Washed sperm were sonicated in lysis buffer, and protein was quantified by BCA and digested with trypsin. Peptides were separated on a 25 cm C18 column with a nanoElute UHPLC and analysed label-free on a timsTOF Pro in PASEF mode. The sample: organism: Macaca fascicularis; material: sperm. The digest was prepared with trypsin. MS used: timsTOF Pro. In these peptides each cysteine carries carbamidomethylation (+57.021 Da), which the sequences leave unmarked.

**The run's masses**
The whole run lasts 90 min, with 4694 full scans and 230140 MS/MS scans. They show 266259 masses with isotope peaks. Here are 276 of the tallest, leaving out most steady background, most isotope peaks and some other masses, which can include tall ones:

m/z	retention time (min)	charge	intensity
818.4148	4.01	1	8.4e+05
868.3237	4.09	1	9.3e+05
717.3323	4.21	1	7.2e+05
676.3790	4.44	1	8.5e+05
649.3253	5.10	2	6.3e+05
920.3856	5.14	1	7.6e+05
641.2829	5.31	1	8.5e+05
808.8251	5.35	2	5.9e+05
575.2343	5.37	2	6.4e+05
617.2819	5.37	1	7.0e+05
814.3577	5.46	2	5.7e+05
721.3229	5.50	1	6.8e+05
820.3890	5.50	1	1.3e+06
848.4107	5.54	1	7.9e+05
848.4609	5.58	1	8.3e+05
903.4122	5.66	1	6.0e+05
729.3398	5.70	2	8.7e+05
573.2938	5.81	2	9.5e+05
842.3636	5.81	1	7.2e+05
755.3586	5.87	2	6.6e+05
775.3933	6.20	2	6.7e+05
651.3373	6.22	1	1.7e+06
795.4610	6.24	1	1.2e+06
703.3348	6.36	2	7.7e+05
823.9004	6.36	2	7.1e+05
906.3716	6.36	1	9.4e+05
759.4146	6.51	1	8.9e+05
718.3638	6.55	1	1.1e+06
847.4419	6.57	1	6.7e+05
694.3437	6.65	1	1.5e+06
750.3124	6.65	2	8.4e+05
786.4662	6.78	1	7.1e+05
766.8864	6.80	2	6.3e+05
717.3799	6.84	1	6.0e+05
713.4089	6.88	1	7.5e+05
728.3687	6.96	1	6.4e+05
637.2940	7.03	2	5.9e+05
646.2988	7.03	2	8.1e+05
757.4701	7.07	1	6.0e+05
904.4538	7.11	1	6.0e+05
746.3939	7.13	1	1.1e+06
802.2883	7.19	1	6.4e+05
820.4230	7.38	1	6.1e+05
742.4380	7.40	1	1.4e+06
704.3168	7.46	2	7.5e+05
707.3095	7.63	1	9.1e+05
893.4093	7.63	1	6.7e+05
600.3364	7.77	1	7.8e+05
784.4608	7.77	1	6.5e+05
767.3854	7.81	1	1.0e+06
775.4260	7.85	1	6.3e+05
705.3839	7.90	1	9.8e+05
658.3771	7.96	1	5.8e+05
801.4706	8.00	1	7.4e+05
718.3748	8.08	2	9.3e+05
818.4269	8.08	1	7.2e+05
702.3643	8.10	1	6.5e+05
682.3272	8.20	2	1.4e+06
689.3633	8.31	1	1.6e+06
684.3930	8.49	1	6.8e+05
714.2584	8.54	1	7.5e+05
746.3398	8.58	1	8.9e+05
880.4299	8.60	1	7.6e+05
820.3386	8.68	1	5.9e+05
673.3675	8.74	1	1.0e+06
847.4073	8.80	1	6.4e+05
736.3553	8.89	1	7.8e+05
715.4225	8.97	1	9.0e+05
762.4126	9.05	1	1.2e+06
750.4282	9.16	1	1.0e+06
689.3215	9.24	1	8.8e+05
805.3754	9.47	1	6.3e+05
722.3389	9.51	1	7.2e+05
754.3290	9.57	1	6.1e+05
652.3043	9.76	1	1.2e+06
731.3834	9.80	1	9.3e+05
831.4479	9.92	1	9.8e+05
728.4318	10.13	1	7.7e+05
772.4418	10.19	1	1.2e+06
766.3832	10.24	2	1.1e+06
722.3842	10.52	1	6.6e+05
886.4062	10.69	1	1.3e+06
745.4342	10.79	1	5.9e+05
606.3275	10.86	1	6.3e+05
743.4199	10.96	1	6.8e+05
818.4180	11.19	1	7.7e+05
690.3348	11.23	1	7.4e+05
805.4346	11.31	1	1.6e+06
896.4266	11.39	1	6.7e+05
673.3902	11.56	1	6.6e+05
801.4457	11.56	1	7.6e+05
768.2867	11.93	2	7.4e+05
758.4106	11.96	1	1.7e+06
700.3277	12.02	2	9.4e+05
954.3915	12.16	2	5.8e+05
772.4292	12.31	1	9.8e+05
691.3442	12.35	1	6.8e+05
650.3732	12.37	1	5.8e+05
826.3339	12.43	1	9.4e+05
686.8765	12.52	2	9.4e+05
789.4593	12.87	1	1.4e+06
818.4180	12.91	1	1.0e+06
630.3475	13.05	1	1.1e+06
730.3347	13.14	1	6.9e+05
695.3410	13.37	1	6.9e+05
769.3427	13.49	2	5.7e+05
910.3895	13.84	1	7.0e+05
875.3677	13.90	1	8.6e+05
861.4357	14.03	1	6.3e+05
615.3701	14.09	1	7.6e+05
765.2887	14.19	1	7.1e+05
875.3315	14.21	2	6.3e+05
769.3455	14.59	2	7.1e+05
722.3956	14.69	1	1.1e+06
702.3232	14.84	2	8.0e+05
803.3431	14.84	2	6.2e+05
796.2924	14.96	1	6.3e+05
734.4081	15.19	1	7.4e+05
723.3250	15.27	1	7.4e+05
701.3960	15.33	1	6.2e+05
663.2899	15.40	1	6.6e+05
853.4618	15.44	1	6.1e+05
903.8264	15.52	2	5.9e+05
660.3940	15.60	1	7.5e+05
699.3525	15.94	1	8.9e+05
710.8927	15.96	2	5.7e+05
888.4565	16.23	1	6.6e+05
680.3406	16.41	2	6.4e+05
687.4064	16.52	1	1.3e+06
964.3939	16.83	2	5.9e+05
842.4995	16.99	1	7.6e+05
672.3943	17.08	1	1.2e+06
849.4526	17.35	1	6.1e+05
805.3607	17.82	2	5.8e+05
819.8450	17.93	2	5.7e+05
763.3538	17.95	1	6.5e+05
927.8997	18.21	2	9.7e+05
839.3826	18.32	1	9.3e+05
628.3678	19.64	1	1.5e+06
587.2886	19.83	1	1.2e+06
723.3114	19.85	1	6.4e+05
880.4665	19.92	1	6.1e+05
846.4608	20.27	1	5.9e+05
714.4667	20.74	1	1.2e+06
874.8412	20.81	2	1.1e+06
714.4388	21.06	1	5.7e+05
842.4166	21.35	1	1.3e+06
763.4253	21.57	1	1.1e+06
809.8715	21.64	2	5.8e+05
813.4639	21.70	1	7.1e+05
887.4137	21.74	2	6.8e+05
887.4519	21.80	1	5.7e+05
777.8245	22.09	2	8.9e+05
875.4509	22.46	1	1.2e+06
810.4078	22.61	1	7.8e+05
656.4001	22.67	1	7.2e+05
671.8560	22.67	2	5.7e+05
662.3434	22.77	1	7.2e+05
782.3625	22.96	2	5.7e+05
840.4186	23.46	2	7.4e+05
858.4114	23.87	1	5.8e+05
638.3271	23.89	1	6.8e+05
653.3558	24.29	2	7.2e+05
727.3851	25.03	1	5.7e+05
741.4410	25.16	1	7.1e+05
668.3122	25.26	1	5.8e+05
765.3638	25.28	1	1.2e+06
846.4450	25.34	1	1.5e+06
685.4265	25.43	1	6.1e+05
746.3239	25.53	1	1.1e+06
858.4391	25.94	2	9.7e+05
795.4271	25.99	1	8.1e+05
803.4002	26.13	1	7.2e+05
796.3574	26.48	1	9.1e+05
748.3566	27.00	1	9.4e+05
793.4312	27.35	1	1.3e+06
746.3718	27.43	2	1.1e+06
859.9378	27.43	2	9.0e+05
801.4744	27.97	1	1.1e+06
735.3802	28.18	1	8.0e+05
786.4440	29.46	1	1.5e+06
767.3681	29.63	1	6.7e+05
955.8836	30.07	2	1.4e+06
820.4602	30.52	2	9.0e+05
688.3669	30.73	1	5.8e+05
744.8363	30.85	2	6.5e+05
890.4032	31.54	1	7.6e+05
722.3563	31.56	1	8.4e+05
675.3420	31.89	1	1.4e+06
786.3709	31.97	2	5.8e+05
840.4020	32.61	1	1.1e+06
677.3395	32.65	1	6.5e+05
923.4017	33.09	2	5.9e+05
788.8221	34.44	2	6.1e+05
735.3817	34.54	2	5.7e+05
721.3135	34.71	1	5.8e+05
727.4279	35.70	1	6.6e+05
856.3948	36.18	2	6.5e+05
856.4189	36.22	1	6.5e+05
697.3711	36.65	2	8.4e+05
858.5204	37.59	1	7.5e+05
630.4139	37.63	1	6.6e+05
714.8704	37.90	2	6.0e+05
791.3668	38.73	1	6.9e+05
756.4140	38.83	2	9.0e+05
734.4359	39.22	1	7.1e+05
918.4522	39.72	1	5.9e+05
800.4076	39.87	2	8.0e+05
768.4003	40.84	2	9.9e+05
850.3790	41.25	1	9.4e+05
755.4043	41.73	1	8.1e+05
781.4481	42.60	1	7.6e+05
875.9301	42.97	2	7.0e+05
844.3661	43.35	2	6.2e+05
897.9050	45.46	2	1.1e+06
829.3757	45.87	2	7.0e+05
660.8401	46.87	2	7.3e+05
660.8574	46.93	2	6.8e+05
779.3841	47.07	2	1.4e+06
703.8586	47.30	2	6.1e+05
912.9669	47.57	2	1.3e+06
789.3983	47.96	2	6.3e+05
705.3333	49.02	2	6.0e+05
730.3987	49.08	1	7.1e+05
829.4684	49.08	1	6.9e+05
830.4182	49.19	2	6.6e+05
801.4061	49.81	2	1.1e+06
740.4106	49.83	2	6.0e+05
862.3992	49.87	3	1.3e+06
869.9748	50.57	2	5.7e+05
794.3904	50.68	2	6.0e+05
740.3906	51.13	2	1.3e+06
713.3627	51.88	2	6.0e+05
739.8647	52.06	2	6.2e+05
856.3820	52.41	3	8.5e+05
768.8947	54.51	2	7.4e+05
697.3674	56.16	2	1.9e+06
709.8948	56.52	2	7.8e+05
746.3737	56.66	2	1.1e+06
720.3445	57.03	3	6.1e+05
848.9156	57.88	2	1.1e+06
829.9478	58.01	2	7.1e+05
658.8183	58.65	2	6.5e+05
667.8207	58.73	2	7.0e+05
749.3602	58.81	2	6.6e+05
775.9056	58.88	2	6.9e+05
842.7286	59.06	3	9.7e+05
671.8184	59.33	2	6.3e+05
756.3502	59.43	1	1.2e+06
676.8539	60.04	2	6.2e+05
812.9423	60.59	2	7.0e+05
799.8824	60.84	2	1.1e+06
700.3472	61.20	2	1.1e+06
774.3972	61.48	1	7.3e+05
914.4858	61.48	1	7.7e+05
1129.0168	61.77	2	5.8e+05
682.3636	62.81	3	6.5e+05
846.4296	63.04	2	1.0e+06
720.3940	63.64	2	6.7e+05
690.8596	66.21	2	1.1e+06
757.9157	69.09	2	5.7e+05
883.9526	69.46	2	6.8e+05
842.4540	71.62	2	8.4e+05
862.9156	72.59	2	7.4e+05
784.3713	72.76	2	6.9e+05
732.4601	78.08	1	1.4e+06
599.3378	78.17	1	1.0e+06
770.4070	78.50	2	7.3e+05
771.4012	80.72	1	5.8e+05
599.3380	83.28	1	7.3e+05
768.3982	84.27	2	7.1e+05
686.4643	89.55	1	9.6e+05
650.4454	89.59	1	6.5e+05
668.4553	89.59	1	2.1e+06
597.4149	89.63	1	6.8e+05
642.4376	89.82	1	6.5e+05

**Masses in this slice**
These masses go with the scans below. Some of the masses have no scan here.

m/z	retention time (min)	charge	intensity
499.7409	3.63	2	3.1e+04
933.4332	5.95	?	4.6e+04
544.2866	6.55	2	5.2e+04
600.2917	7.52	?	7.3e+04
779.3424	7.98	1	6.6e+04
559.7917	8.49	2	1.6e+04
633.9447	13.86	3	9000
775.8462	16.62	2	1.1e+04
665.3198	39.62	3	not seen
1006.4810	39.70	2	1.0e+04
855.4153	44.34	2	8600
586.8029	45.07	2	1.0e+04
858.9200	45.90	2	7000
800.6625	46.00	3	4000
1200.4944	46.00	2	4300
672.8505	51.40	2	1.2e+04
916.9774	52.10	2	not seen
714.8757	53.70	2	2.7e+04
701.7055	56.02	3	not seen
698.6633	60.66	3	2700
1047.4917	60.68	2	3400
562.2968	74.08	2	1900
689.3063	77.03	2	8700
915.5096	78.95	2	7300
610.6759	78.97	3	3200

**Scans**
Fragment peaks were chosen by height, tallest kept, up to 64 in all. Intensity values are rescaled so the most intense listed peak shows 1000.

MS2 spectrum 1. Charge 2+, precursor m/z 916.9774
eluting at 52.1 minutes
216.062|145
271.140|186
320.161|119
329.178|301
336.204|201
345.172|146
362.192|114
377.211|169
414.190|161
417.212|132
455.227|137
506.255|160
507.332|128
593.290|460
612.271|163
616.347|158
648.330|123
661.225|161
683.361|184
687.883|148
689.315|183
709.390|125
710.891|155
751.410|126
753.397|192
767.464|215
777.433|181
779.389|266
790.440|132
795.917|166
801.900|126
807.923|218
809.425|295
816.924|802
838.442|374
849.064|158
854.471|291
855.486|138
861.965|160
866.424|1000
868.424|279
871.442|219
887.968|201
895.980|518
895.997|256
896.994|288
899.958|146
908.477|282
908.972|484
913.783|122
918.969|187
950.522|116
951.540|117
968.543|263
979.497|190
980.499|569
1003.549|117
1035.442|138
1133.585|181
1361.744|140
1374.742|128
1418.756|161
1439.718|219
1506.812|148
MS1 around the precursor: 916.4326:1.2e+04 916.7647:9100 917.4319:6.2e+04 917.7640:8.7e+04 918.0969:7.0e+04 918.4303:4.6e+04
Match: SIQSGPLK[Carbamyl]ISSVSEVMK
Confidence: probable
Runners-up: n/a
Peak labels: [(329.178, "b3"), (377.211, "y3"), (455.227, "b5-H2O"), (506.255, "y4"), (593.290, "y5"), (683.361, "b7"), (709.390, "y13++"), (779.389, "y7"), (807.923, "y15-H2O++"), (816.924, "y15++"), (854.471, "b8"), (866.424, "y8"), (908.477, "parent-NH3++"), (908.972, "parent-NH3++ isotope"), (950.522, "b9-NH3"), (979.497, "y9"), (1133.585, "y10-NH3"), (1439.718, "b14-NH3")]

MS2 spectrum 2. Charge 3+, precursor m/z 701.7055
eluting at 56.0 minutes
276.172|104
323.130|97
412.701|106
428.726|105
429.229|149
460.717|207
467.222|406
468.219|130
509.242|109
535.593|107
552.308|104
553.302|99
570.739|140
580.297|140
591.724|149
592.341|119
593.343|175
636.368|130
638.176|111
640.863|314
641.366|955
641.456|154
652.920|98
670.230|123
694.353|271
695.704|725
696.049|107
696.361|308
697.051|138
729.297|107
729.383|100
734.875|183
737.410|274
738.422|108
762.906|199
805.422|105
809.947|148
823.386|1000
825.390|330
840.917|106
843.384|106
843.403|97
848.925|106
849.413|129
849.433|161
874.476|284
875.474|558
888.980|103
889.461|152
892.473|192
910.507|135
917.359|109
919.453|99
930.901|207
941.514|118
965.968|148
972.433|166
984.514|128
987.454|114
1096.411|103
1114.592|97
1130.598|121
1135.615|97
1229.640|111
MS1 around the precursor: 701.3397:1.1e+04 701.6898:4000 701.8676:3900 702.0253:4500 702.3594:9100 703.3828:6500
Match: HSIELNEPPLVHTAASLFK
Confidence: confident
Runners-up: n/a
Peak labels: [(428.726, "y8-H2O++"), (429.229, "y8-NH3++"), (460.717, "b8++"), (467.222, "b4"), (509.242, "b9++"), (552.308, "a5"), (580.297, "b5"), (592.341, "y11++"), (636.368, "y6"), (640.863, "y12++"), (694.353, "b6"), (695.704, "parent-H2O+++"), (696.049, "parent-NH3+++"), (737.410, "y7"), (805.422, "b15++"), (809.947, "y15-H2O++"), (823.386, "b7"), (848.925, "b16++"), (849.433, "b16++ isotope"), (874.476, "y8"), (1130.598, "b10"), (1229.640, "b11")]

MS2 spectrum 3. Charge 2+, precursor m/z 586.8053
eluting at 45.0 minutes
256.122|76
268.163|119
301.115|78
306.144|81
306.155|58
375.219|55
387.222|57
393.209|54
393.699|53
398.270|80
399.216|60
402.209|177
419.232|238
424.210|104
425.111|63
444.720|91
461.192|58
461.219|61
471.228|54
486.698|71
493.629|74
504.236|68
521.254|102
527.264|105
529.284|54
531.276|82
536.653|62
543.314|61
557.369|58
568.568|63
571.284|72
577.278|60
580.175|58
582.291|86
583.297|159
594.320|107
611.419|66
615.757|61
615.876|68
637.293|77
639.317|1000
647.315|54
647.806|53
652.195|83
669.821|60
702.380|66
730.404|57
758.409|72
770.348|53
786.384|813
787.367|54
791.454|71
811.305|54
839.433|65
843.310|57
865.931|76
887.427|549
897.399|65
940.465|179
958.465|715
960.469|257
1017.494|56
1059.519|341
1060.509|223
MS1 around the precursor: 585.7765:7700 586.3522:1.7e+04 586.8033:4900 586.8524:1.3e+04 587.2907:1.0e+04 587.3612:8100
Match: ITATFGYPFR
Confidence: confident
Runners-up: n/a
Peak labels: [(268.163, "b3-H2O"), (306.144, "int(TFG)"), (387.222, "b4"), (393.699, "y6++"), (402.209, "y3-NH3"), (419.232, "y3"), (471.228, "y8-NH3++"), (521.254, "y9-H2O++"), (582.291, "y4"), (639.317, "y5"), (786.384, "y6"), (887.427, "y7"), (940.465, "y8-H2O"), (958.465, "y8"), (1059.519, "y9")]

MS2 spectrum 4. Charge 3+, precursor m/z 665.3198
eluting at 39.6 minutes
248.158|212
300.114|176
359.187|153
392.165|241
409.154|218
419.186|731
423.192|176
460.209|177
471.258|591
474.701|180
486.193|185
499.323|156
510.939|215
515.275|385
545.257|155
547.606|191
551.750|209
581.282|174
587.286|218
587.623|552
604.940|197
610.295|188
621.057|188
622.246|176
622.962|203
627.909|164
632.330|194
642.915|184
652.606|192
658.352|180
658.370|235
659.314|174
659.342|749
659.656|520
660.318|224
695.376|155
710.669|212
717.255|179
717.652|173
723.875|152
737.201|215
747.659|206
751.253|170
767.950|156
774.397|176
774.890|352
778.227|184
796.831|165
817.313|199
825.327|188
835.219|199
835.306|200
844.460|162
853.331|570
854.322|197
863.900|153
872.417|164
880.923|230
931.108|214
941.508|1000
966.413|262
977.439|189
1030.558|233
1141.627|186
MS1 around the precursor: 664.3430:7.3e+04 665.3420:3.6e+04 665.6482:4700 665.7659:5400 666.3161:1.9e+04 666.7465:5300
Match: SFT[Dehydrated]ETMSSLSPGKPWQTK
Confidence: unlikely
Runners-up: S[Dehydrated]FTETMSSLSPGKPWQTK [unlikely]; SFTE[Dehydrated]TMSSLSPGKPWQTK [unlikely]; SFTET[Dehydrated]MSSLSPGKPWQTK [unlikely]
Peak labels for the leading candidate: [(248.158, "y2"), (359.187, "y3-NH3"), (471.258, "y8++"), (545.257, "y4-NH3"), (587.286, "y16+++"), (658.352, "y12++"), (659.314, "parent-H2O+++"), (659.342, "y5"), (659.656, "parent-NH3+++"), (723.875, "y13++"), (774.397, "y14++"), (835.306, "b8-H2O"), (844.460, "y7"), (853.331, "b8"), (941.508, "y8"), (966.413, "b9"), (1141.627, "y10")]

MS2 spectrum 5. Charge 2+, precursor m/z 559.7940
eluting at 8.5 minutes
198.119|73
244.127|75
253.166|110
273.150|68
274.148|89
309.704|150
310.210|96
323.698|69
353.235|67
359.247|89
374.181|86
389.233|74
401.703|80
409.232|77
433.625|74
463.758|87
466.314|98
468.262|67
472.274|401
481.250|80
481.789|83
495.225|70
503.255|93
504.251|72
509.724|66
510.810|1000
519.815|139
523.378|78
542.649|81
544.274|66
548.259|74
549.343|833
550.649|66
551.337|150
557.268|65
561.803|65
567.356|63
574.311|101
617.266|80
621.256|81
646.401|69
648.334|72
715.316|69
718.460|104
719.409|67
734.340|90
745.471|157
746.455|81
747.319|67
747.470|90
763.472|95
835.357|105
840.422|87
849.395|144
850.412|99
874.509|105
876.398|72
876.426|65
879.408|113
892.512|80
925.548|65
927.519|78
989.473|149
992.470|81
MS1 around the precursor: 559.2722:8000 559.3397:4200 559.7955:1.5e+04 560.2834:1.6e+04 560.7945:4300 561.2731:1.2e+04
Match: unknown

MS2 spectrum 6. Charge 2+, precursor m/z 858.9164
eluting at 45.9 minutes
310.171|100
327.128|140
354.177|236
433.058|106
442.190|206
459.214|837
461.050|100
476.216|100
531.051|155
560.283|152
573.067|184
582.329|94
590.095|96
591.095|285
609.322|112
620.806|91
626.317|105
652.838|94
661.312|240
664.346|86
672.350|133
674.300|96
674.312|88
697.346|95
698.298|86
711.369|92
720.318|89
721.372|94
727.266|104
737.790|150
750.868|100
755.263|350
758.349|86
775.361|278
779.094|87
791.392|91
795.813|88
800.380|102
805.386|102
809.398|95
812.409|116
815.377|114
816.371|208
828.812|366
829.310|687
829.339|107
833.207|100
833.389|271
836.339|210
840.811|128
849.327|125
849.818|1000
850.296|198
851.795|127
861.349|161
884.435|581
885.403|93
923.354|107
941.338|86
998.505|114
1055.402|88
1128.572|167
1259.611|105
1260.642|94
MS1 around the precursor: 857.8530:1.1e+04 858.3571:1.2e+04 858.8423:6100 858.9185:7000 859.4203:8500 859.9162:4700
Match: WTK[Carbamyl]TCLPLSQPQQS
Confidence: unlikely
Runners-up: n/a
Peak labels: [(354.177, "int(QPQ)"), (442.190, "y4-NH3"), (459.214, "y4"), (560.283, "b4"), (620.806, "b10-H2O++"), (674.312, "y6"), (720.318, "b5"), (815.377, "b6-H2O"), (816.371, "b6-NH3"), (833.389, "b6"), (884.435, "y8")]

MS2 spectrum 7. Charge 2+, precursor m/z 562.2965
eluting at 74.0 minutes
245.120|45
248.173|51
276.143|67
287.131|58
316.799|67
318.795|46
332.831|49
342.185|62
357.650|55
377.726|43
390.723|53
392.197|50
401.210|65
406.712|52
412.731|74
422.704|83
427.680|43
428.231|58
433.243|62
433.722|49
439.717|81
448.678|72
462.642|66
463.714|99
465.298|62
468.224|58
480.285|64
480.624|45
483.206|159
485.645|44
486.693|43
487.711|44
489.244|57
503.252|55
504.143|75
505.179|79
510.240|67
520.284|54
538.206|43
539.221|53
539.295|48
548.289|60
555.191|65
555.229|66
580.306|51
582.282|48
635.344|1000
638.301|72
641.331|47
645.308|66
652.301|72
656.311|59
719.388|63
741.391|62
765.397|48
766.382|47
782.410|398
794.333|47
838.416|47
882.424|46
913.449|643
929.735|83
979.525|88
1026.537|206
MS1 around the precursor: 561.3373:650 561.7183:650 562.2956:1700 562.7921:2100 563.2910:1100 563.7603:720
Match: PIMFPSLYR
Confidence: confident
Runners-up: n/a
Peak labels: [(342.185, "b3"), (392.197, "int(IMF)"), (489.244, "b4"), (520.284, "y4-H2O"), (635.344, "y5"), (765.397, "y6-NH3"), (782.410, "y6"), (913.449, "y7"), (1026.537, "y8")]

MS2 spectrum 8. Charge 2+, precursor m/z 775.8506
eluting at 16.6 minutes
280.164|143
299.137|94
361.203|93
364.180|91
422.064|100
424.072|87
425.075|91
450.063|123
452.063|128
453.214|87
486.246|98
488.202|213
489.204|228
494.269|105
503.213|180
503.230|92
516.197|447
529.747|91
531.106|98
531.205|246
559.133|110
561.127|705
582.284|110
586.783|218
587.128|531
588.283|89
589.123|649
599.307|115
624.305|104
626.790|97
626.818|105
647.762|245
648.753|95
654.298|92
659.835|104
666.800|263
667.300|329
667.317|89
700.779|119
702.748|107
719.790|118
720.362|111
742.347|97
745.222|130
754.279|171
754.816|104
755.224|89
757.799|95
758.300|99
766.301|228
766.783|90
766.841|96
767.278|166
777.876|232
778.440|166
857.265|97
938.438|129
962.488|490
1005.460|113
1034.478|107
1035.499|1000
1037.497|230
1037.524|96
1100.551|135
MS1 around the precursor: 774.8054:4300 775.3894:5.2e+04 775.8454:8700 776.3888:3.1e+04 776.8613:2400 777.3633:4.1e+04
Match: FACHPDTVEGVYR
Confidence: likely
Runners-up: n/a
Peak labels: [(488.202, "a4"), (494.269, "y4"), (516.197, "b4"), (586.783, "y10++"), (666.800, "y11++"), (667.300, "y11++ isotope"), (766.841, "parent-H2O++"), (1035.499, "y9")]

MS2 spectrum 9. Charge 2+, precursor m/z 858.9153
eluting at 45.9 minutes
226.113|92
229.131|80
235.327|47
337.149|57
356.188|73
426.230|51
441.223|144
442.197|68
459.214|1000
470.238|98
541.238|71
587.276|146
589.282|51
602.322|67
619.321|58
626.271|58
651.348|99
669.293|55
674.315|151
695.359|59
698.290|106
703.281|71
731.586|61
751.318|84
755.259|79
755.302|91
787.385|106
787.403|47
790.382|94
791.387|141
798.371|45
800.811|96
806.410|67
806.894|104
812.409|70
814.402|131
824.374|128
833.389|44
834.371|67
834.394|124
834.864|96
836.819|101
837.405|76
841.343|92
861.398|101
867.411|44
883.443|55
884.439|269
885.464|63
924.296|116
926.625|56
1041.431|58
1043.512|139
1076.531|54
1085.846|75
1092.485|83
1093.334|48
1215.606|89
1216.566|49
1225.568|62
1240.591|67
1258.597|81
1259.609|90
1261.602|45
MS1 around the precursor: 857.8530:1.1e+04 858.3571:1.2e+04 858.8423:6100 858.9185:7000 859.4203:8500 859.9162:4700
Match: WTK[Carbamyl]TCLPLSQPQQS
Confidence: probable
Runners-up: n/a
Peak labels: [(426.230, "int(PLSQ)"), (441.223, "b3-H2O"), (442.197, "y4-NH3"), (459.214, "y4"), (587.276, "y5"), (674.315, "y6"), (703.281, "b5-NH3"), (787.403, "y7"), (806.410, "b13++"), (833.389, "b6"), (867.411, "y8-NH3"), (884.439, "y8"), (1043.512, "b8"), (1240.591, "b10-H2O"), (1258.597, "y11"), (1259.609, "y11 isotope")]

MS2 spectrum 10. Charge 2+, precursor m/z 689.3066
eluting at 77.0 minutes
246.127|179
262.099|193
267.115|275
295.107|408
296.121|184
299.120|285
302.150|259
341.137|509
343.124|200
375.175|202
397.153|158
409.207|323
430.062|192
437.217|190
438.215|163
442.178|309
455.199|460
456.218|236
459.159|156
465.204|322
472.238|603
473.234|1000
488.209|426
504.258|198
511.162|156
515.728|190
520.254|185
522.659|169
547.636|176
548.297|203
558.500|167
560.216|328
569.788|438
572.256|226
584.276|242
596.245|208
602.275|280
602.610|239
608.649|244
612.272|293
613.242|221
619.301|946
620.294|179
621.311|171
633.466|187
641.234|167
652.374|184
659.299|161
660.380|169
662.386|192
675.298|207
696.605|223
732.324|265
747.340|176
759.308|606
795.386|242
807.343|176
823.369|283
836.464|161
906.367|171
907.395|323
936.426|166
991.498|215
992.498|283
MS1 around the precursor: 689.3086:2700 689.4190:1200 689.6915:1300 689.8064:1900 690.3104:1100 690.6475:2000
Match: MYFPGYFPNEL
Confidence: confident
Runners-up: n/a
Peak labels: [(267.115, "a2"), (295.107, "b2"), (442.178, "b3"), (465.204, "int(YFPG)"), (472.238, "y4"), (488.209, "int(FPNE)"), (596.245, "b5"), (602.275, "y5-NH3"), (619.301, "y5"), (759.308, "b6"), (906.367, "b7"), (936.426, "y8")]

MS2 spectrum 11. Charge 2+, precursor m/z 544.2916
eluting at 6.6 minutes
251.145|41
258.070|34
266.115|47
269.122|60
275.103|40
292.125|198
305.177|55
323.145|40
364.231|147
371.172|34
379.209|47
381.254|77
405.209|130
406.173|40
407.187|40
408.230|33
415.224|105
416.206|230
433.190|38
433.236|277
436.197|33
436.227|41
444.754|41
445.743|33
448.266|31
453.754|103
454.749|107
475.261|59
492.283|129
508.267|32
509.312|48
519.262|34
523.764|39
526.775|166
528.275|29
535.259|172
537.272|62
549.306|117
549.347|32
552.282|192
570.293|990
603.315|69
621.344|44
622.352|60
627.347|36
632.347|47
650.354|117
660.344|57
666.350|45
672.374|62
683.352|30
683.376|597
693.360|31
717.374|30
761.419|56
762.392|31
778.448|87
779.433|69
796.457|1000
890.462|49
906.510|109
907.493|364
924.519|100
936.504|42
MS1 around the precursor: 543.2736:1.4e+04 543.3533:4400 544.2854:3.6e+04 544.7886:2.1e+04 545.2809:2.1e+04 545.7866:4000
Match: YQLIHQGTK
Confidence: confident
Runners-up: n/a
Peak labels: [(275.103, "b2-NH3"), (292.125, "b2"), (305.177, "y3"), (323.145, "int(HQG)"), (364.231, "int(LIH)"), (405.209, "b3"), (415.224, "y4-H2O"), (416.206, "y4-NH3"), (433.236, "y4"), (436.227, "int(IHQG)"), (453.754, "y8-H2O++"), (552.282, "y5-H2O"), (570.293, "y5"), (666.350, "y6-NH3"), (683.376, "y6"), (778.448, "y7-H2O"), (779.433, "y7-NH3"), (796.457, "y7"), (906.510, "y8-H2O"), (907.493, "y8-NH3"), (924.519, "y8")]

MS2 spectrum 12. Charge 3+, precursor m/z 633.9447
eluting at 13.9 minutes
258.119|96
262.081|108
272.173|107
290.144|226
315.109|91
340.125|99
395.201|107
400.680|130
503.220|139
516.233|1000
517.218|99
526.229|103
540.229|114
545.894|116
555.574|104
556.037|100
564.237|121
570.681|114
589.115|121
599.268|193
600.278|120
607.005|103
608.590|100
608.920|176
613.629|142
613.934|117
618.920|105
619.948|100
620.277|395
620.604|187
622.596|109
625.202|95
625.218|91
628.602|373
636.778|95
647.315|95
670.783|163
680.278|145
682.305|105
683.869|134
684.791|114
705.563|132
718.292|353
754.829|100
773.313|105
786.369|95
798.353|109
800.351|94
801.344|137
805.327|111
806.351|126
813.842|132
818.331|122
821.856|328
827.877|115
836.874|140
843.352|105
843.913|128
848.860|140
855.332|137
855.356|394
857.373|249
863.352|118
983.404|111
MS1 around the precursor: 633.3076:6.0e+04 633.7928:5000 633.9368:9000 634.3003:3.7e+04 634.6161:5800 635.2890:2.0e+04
Match: WANK[Carbamyl]CTLQHSDPEDR
Confidence: probable
Runners-up: n/a
Peak labels: [(258.119, "b2"), (290.144, "y2"), (503.220, "int(CTLQ)"), (516.233, "y4"), (526.229, "b4-NH3"), (540.229, "y9-NH3++"), (599.268, "y10++"), (670.783, "y11-NH3++"), (718.292, "y6"), (821.856, "y13++"), (848.860, "y14-NH3++"), (855.356, "y7"), (857.373, "y14++"), (863.352, "b14++"), (983.404, "y8")]

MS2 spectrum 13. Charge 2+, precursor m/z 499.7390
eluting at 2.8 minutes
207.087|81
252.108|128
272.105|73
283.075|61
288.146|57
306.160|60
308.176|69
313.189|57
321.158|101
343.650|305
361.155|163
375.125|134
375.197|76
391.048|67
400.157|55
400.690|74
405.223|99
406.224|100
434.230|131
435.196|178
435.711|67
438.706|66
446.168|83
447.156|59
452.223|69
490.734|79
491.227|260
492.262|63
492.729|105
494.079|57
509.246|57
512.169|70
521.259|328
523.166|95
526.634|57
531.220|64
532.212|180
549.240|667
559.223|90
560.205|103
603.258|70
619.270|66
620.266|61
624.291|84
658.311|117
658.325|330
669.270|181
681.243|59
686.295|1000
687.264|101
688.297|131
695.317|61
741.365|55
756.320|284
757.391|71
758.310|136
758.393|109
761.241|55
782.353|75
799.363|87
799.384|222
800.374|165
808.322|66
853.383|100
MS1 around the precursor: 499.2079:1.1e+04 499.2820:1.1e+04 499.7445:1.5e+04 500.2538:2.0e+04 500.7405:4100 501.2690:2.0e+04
Match: QAIHNEMR
Confidence: confident
Runners-up: n/a
Peak labels: [(252.108, "int(HN)"), (288.146, "y2-H2O"), (306.160, "y2"), (313.189, "b3"), (343.650, "y5++"), (435.196, "y3"), (435.711, "y7++"), (490.734, "parent-H2O++"), (491.227, "parent-NH3++"), (531.220, "y4-H2O"), (532.212, "y4-NH3"), (549.240, "y4"), (669.270, "y5-NH3"), (686.295, "y5"), (782.353, "y6-NH3"), (799.384, "y6"), (853.383, "y7-NH3")]

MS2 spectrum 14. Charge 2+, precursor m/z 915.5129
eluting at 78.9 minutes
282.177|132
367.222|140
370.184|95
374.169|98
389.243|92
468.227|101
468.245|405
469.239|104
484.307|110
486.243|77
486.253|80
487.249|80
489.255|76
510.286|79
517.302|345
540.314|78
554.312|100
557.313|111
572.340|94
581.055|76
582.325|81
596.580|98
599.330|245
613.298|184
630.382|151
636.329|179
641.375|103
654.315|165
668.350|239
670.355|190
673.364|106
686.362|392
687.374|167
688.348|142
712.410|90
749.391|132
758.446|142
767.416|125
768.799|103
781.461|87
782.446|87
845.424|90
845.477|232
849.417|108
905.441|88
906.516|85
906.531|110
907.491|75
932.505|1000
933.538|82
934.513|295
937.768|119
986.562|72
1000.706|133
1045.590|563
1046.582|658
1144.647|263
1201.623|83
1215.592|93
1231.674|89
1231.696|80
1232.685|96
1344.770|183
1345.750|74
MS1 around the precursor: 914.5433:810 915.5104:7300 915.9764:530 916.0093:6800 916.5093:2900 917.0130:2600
Match: IDASVLSVISSQIQTIR
Confidence: confident
Runners-up: n/a
Peak labels: [(389.243, "y3"), (468.245, "b5-H2O"), (486.253, "b5"), (517.302, "y4"), (599.330, "b6"), (630.382, "y5"), (668.350, "b7-H2O"), (686.362, "b7"), (758.446, "y6"), (767.416, "b8-H2O"), (845.477, "y7"), (906.516, "parent-H2O++"), (932.505, "y8"), (1045.590, "y9"), (1144.647, "y10"), (1231.696, "y11"), (1344.770, "y12")]

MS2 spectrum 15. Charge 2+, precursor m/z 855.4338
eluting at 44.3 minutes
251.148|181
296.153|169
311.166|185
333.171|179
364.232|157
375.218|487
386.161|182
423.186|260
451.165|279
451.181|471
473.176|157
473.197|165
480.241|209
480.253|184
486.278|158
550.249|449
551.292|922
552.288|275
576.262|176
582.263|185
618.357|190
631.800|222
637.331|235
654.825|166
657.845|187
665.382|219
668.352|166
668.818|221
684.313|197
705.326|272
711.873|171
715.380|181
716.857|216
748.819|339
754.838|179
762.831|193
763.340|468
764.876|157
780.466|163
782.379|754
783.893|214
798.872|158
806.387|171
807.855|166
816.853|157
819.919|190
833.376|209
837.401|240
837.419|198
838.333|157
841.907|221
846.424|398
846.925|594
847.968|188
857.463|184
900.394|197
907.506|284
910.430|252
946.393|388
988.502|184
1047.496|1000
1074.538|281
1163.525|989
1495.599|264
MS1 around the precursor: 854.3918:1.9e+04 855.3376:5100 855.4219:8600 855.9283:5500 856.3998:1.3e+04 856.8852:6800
Match: unassigned

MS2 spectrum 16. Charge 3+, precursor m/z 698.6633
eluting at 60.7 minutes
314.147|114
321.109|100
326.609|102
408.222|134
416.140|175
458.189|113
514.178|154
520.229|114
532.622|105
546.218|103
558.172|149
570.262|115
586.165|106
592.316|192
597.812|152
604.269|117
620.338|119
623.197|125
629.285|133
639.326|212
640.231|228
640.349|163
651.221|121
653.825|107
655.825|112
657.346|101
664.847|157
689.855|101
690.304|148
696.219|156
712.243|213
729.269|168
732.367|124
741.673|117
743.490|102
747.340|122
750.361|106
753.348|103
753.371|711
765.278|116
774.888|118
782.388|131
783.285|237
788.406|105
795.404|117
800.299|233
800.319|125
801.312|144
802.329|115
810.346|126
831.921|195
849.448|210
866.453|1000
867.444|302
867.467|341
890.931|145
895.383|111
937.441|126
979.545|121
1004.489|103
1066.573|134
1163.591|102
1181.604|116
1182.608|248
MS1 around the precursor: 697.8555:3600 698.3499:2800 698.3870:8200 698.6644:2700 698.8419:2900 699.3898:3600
Match: ADNDAGNAAIDSLLNYETVK
Confidence: probable
Runners-up: n/a
Peak labels: [(314.147, "int(AGNA)"), (416.140, "b4"), (639.326, "y5"), (640.231, "b7-H2O"), (712.243, "b8-NH3"), (729.269, "b8"), (753.371, "y6"), (783.285, "b9-NH3"), (795.404, "y15-H2O++"), (800.319, "b9"), (849.448, "y7-NH3"), (866.453, "y7"), (895.383, "b10-H2O"), (979.545, "y8"), (1066.573, "y9"), (1163.591, "y10-H2O"), (1181.604, "y10")]

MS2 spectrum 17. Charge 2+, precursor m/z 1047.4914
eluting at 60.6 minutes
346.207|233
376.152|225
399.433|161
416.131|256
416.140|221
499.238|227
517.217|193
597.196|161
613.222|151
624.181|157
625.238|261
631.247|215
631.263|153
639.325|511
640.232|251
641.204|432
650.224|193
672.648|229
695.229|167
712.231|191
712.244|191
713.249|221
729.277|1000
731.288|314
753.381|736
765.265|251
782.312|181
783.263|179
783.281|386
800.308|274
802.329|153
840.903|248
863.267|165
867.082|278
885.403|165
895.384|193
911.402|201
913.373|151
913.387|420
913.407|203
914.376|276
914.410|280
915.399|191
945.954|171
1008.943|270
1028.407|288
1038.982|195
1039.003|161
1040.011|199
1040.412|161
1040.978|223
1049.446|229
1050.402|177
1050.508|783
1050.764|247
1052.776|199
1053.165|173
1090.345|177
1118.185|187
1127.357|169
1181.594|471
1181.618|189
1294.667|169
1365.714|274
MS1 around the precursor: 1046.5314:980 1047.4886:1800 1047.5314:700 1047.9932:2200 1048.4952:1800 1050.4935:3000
The same neutral mass as scan 16, at another charge and at about the same time. Shared peaks include scan 16's b4, b8, b9, y5, y6 and y10.
Match: ADNDAGNAAIDSLLNYETVK
Confidence: probable
Runners-up: n/a
Peak labels: [(416.140, "b4"), (639.325, "y5"), (640.232, "b7-H2O"), (641.204, "b7-NH3"), (712.244, "b8-NH3"), (729.277, "b8"), (753.381, "y6"), (782.312, "b9-H2O"), (783.281, "b9-NH3"), (800.308, "b9"), (885.403, "a10"), (895.384, "b10-H2O"), (913.407, "b10"), (945.954, "y18-NH3++"), (1028.407, "b11"), (1038.982, "parent-NH3++"), (1181.594, "y10"), (1294.667, "y11"), (1365.714, "y12")]

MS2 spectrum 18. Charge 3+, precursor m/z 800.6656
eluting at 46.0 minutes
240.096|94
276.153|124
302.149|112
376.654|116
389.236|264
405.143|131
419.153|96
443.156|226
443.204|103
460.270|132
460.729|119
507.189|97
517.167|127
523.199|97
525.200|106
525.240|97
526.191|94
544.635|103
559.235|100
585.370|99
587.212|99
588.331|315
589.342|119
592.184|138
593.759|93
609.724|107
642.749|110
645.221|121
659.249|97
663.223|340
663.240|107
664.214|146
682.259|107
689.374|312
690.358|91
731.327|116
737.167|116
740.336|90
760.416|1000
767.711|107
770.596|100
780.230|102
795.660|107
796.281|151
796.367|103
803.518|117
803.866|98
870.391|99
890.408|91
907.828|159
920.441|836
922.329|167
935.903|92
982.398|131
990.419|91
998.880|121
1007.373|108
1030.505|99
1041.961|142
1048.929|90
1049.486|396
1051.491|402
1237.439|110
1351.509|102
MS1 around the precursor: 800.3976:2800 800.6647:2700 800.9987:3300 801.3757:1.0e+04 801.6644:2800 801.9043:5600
Match: ADMSEEMQQDSVECATQALEK
Confidence: confident
Runners-up: n/a
Peak labels: [(276.153, "y2"), (389.236, "y3"), (405.143, "b4"), (460.270, "y4"), (460.729, "y8++"), (525.240, "y9++"), (588.331, "y5"), (645.221, "b6-H2O"), (663.223, "b6"), (689.374, "y6"), (731.327, "y13-NH3++"), (760.416, "y7"), (803.866, "y14++"), (920.441, "y8"), (922.329, "b8"), (1041.961, "y18++"), (1049.486, "y9"), (1351.509, "b12")]

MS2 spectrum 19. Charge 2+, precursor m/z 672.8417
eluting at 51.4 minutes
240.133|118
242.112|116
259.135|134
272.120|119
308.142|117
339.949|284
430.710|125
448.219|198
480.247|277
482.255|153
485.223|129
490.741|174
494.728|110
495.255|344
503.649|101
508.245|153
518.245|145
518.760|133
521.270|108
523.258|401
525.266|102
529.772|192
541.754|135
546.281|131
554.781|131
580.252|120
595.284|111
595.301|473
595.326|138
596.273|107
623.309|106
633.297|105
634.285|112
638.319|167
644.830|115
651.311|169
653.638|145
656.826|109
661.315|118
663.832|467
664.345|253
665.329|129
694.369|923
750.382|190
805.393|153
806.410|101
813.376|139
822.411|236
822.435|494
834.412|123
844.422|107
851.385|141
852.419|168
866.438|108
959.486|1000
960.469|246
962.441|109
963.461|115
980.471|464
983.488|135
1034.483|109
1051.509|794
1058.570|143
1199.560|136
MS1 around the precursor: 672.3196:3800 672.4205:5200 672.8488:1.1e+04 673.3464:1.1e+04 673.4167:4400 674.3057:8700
Match: GGATVHQVTEAFK
Confidence: confident
Runners-up: n/a
Peak labels: [(480.247, "y8++"), (490.741, "b10++"), (521.270, "y9-NH3++"), (523.258, "b6"), (529.772, "y9++"), (595.301, "y5"), (633.297, "b7-H2O"), (634.285, "b7-NH3"), (651.311, "b7"), (663.832, "parent-H2O++"), (694.369, "y6"), (750.382, "b8"), (805.393, "y7-NH3"), (822.435, "y7"), (834.412, "b9-NH3"), (959.486, "y8"), (980.471, "b10"), (1034.483, "b11-NH3"), (1051.509, "b11")]

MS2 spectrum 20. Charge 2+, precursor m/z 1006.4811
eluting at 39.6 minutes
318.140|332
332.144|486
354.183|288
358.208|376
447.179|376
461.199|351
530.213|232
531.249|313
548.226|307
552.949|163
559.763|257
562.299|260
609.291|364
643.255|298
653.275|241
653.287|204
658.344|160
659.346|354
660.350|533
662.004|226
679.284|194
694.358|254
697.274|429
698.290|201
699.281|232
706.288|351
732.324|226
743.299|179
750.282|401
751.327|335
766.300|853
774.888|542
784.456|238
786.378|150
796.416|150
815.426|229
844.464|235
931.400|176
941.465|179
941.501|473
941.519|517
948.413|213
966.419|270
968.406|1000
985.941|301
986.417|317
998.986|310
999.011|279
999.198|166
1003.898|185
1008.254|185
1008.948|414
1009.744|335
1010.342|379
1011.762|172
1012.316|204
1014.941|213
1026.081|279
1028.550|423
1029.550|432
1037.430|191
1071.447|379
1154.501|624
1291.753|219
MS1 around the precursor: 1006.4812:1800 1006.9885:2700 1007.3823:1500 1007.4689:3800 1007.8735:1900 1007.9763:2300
Match: SFTETMSSLSPGKPWQTK
Confidence: probable
Runners-up: n/a
Peak labels: [(318.140, "b3-H2O"), (332.144, "int(TET)"), (358.208, "y3-H2O"), (447.179, "b4-H2O"), (548.226, "b5-H2O"), (562.299, "y4"), (658.344, "y12++"), (659.346, "y5"), (679.284, "b6-H2O"), (694.358, "int(PGKPWQ)"), (697.274, "b6"), (766.300, "b7-H2O"), (844.464, "y7"), (941.519, "y8"), (966.419, "b9-H2O"), (1028.550, "y9"), (1029.550, "y9 isotope"), (1071.447, "b10")]

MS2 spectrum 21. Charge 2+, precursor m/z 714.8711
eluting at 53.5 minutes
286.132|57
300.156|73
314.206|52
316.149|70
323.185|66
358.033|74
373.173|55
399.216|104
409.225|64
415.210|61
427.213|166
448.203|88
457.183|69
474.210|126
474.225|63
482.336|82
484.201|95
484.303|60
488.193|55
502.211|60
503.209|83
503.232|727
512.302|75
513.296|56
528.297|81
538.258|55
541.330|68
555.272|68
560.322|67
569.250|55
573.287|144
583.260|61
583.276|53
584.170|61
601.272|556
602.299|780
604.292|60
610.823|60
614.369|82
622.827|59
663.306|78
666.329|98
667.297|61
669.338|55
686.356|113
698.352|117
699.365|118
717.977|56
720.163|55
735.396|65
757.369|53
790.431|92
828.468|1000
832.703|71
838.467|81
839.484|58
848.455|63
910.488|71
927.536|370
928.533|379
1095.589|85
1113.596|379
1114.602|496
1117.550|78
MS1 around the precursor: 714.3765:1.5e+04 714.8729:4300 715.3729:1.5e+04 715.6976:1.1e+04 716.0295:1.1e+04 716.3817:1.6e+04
Match: SDIGEVILVGGMT[Dehydrated]R
Confidence: unlikely
Runners-up: n/a
Peak labels: [(316.149, "b3"), (373.173, "b4"), (484.201, "b5-H2O"), (502.211, "b5"), (503.232, "y5"), (573.287, "a6"), (583.276, "b6-H2O"), (601.272, "b6"), (602.299, "y6"), (698.352, "y7-NH3"), (828.468, "y8"), (927.536, "y9"), (928.533, "y9 isotope"), (1095.589, "y11-H2O"), (1113.596, "y11"), (1114.602, "y11 isotope")]

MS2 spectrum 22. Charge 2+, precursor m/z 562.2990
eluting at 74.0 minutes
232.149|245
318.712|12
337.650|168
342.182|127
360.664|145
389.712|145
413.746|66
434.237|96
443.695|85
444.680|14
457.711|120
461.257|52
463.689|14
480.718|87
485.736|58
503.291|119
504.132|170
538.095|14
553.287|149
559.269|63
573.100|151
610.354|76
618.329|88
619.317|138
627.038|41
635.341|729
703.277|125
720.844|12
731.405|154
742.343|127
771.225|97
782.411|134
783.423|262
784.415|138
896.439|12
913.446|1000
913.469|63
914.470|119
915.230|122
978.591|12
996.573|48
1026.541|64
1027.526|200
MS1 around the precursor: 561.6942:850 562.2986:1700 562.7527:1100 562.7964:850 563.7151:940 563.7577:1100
The same precursor as scan 7 and at about the same time. The peaks in common include that scan's b3, y5, y6, y7 and y8.
Match: PIMFPSLYR
Confidence: confident
Runners-up: n/a
Peak labels: [(342.182, "b3"), (434.237, "y3-NH3"), (553.287, "parent-H2O++"), (618.329, "y5-NH3"), (635.341, "y5"), (782.411, "y6"), (896.439, "y7-NH3"), (913.469, "y7"), (1026.541, "y8")]

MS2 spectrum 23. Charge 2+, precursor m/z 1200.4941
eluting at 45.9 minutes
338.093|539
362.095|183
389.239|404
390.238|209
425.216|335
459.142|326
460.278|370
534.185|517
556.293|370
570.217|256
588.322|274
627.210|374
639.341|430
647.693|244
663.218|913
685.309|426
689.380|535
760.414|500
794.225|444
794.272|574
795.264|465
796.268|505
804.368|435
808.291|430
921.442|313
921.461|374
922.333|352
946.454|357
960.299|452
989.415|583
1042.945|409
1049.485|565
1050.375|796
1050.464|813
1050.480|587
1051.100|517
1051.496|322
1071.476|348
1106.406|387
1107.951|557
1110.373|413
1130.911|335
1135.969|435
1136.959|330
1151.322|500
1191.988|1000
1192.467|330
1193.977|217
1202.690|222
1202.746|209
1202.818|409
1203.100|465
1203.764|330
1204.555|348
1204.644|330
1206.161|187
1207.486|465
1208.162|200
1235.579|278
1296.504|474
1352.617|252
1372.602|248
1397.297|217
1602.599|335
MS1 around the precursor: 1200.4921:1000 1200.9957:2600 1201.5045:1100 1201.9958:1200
The same neutral mass as scan 18, at another charge and at about the same time. Shared peaks include scan 18's b6, b8, y3, y4, y6, y7 and y9.
Match: ADMSEEMQQDSVECATQALEK
Confidence: confident
Runners-up: n/a
Peak labels: [(389.239, "y3"), (460.278, "y4"), (534.185, "b5"), (663.218, "b6"), (689.380, "y6"), (760.414, "y7"), (794.272, "b7"), (922.333, "b8"), (989.415, "y17-H2O++"), (1049.485, "y9"), (1050.375, "b9"), (1050.480, "y9 isotope"), (1191.988, "parent-NH3++"), (1235.579, "y11")]

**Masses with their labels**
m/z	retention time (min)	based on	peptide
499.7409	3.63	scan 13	QAIHNEMR
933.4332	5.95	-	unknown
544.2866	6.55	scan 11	YQLIHQGTK
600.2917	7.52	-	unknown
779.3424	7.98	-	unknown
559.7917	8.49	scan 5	unknown
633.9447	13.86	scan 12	WANK[Carbamyl]CTLQHSDPEDR
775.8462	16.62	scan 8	FACHPDTVEGVYR (uncertain)
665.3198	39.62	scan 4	SFT[Dehydrated]ETMSSLSPGKPWQTK (site uncertain)
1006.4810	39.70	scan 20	SFTETMSSLSPGKPWQTK
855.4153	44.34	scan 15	unknown
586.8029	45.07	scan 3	ITATFGYPFR
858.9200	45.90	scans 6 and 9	WTK[Carbamyl]TCLPLSQPQQS
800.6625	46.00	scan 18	ADMSEEMQQDSVECATQALEK
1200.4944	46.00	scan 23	ADMSEEMQQDSVECATQALEK
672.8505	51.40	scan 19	GGATVHQVTEAFK
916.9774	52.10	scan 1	SIQSGPLK[Carbamyl]ISSVSEVMK
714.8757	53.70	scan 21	SDIGEVILVGGMT[Dehydrated]R (only a guess)
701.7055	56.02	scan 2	HSIELNEPPLVHTAASLFK
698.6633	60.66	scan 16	ADNDAGNAAIDSLLNYETVK
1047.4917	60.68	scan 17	ADNDAGNAAIDSLLNYETVK
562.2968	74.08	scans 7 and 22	PIMFPSLYR
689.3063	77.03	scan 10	MYFPGYFPNEL
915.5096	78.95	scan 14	IDASVLSVISSQIQTIR
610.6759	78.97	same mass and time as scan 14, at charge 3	IDASVLSVISSQIQTIR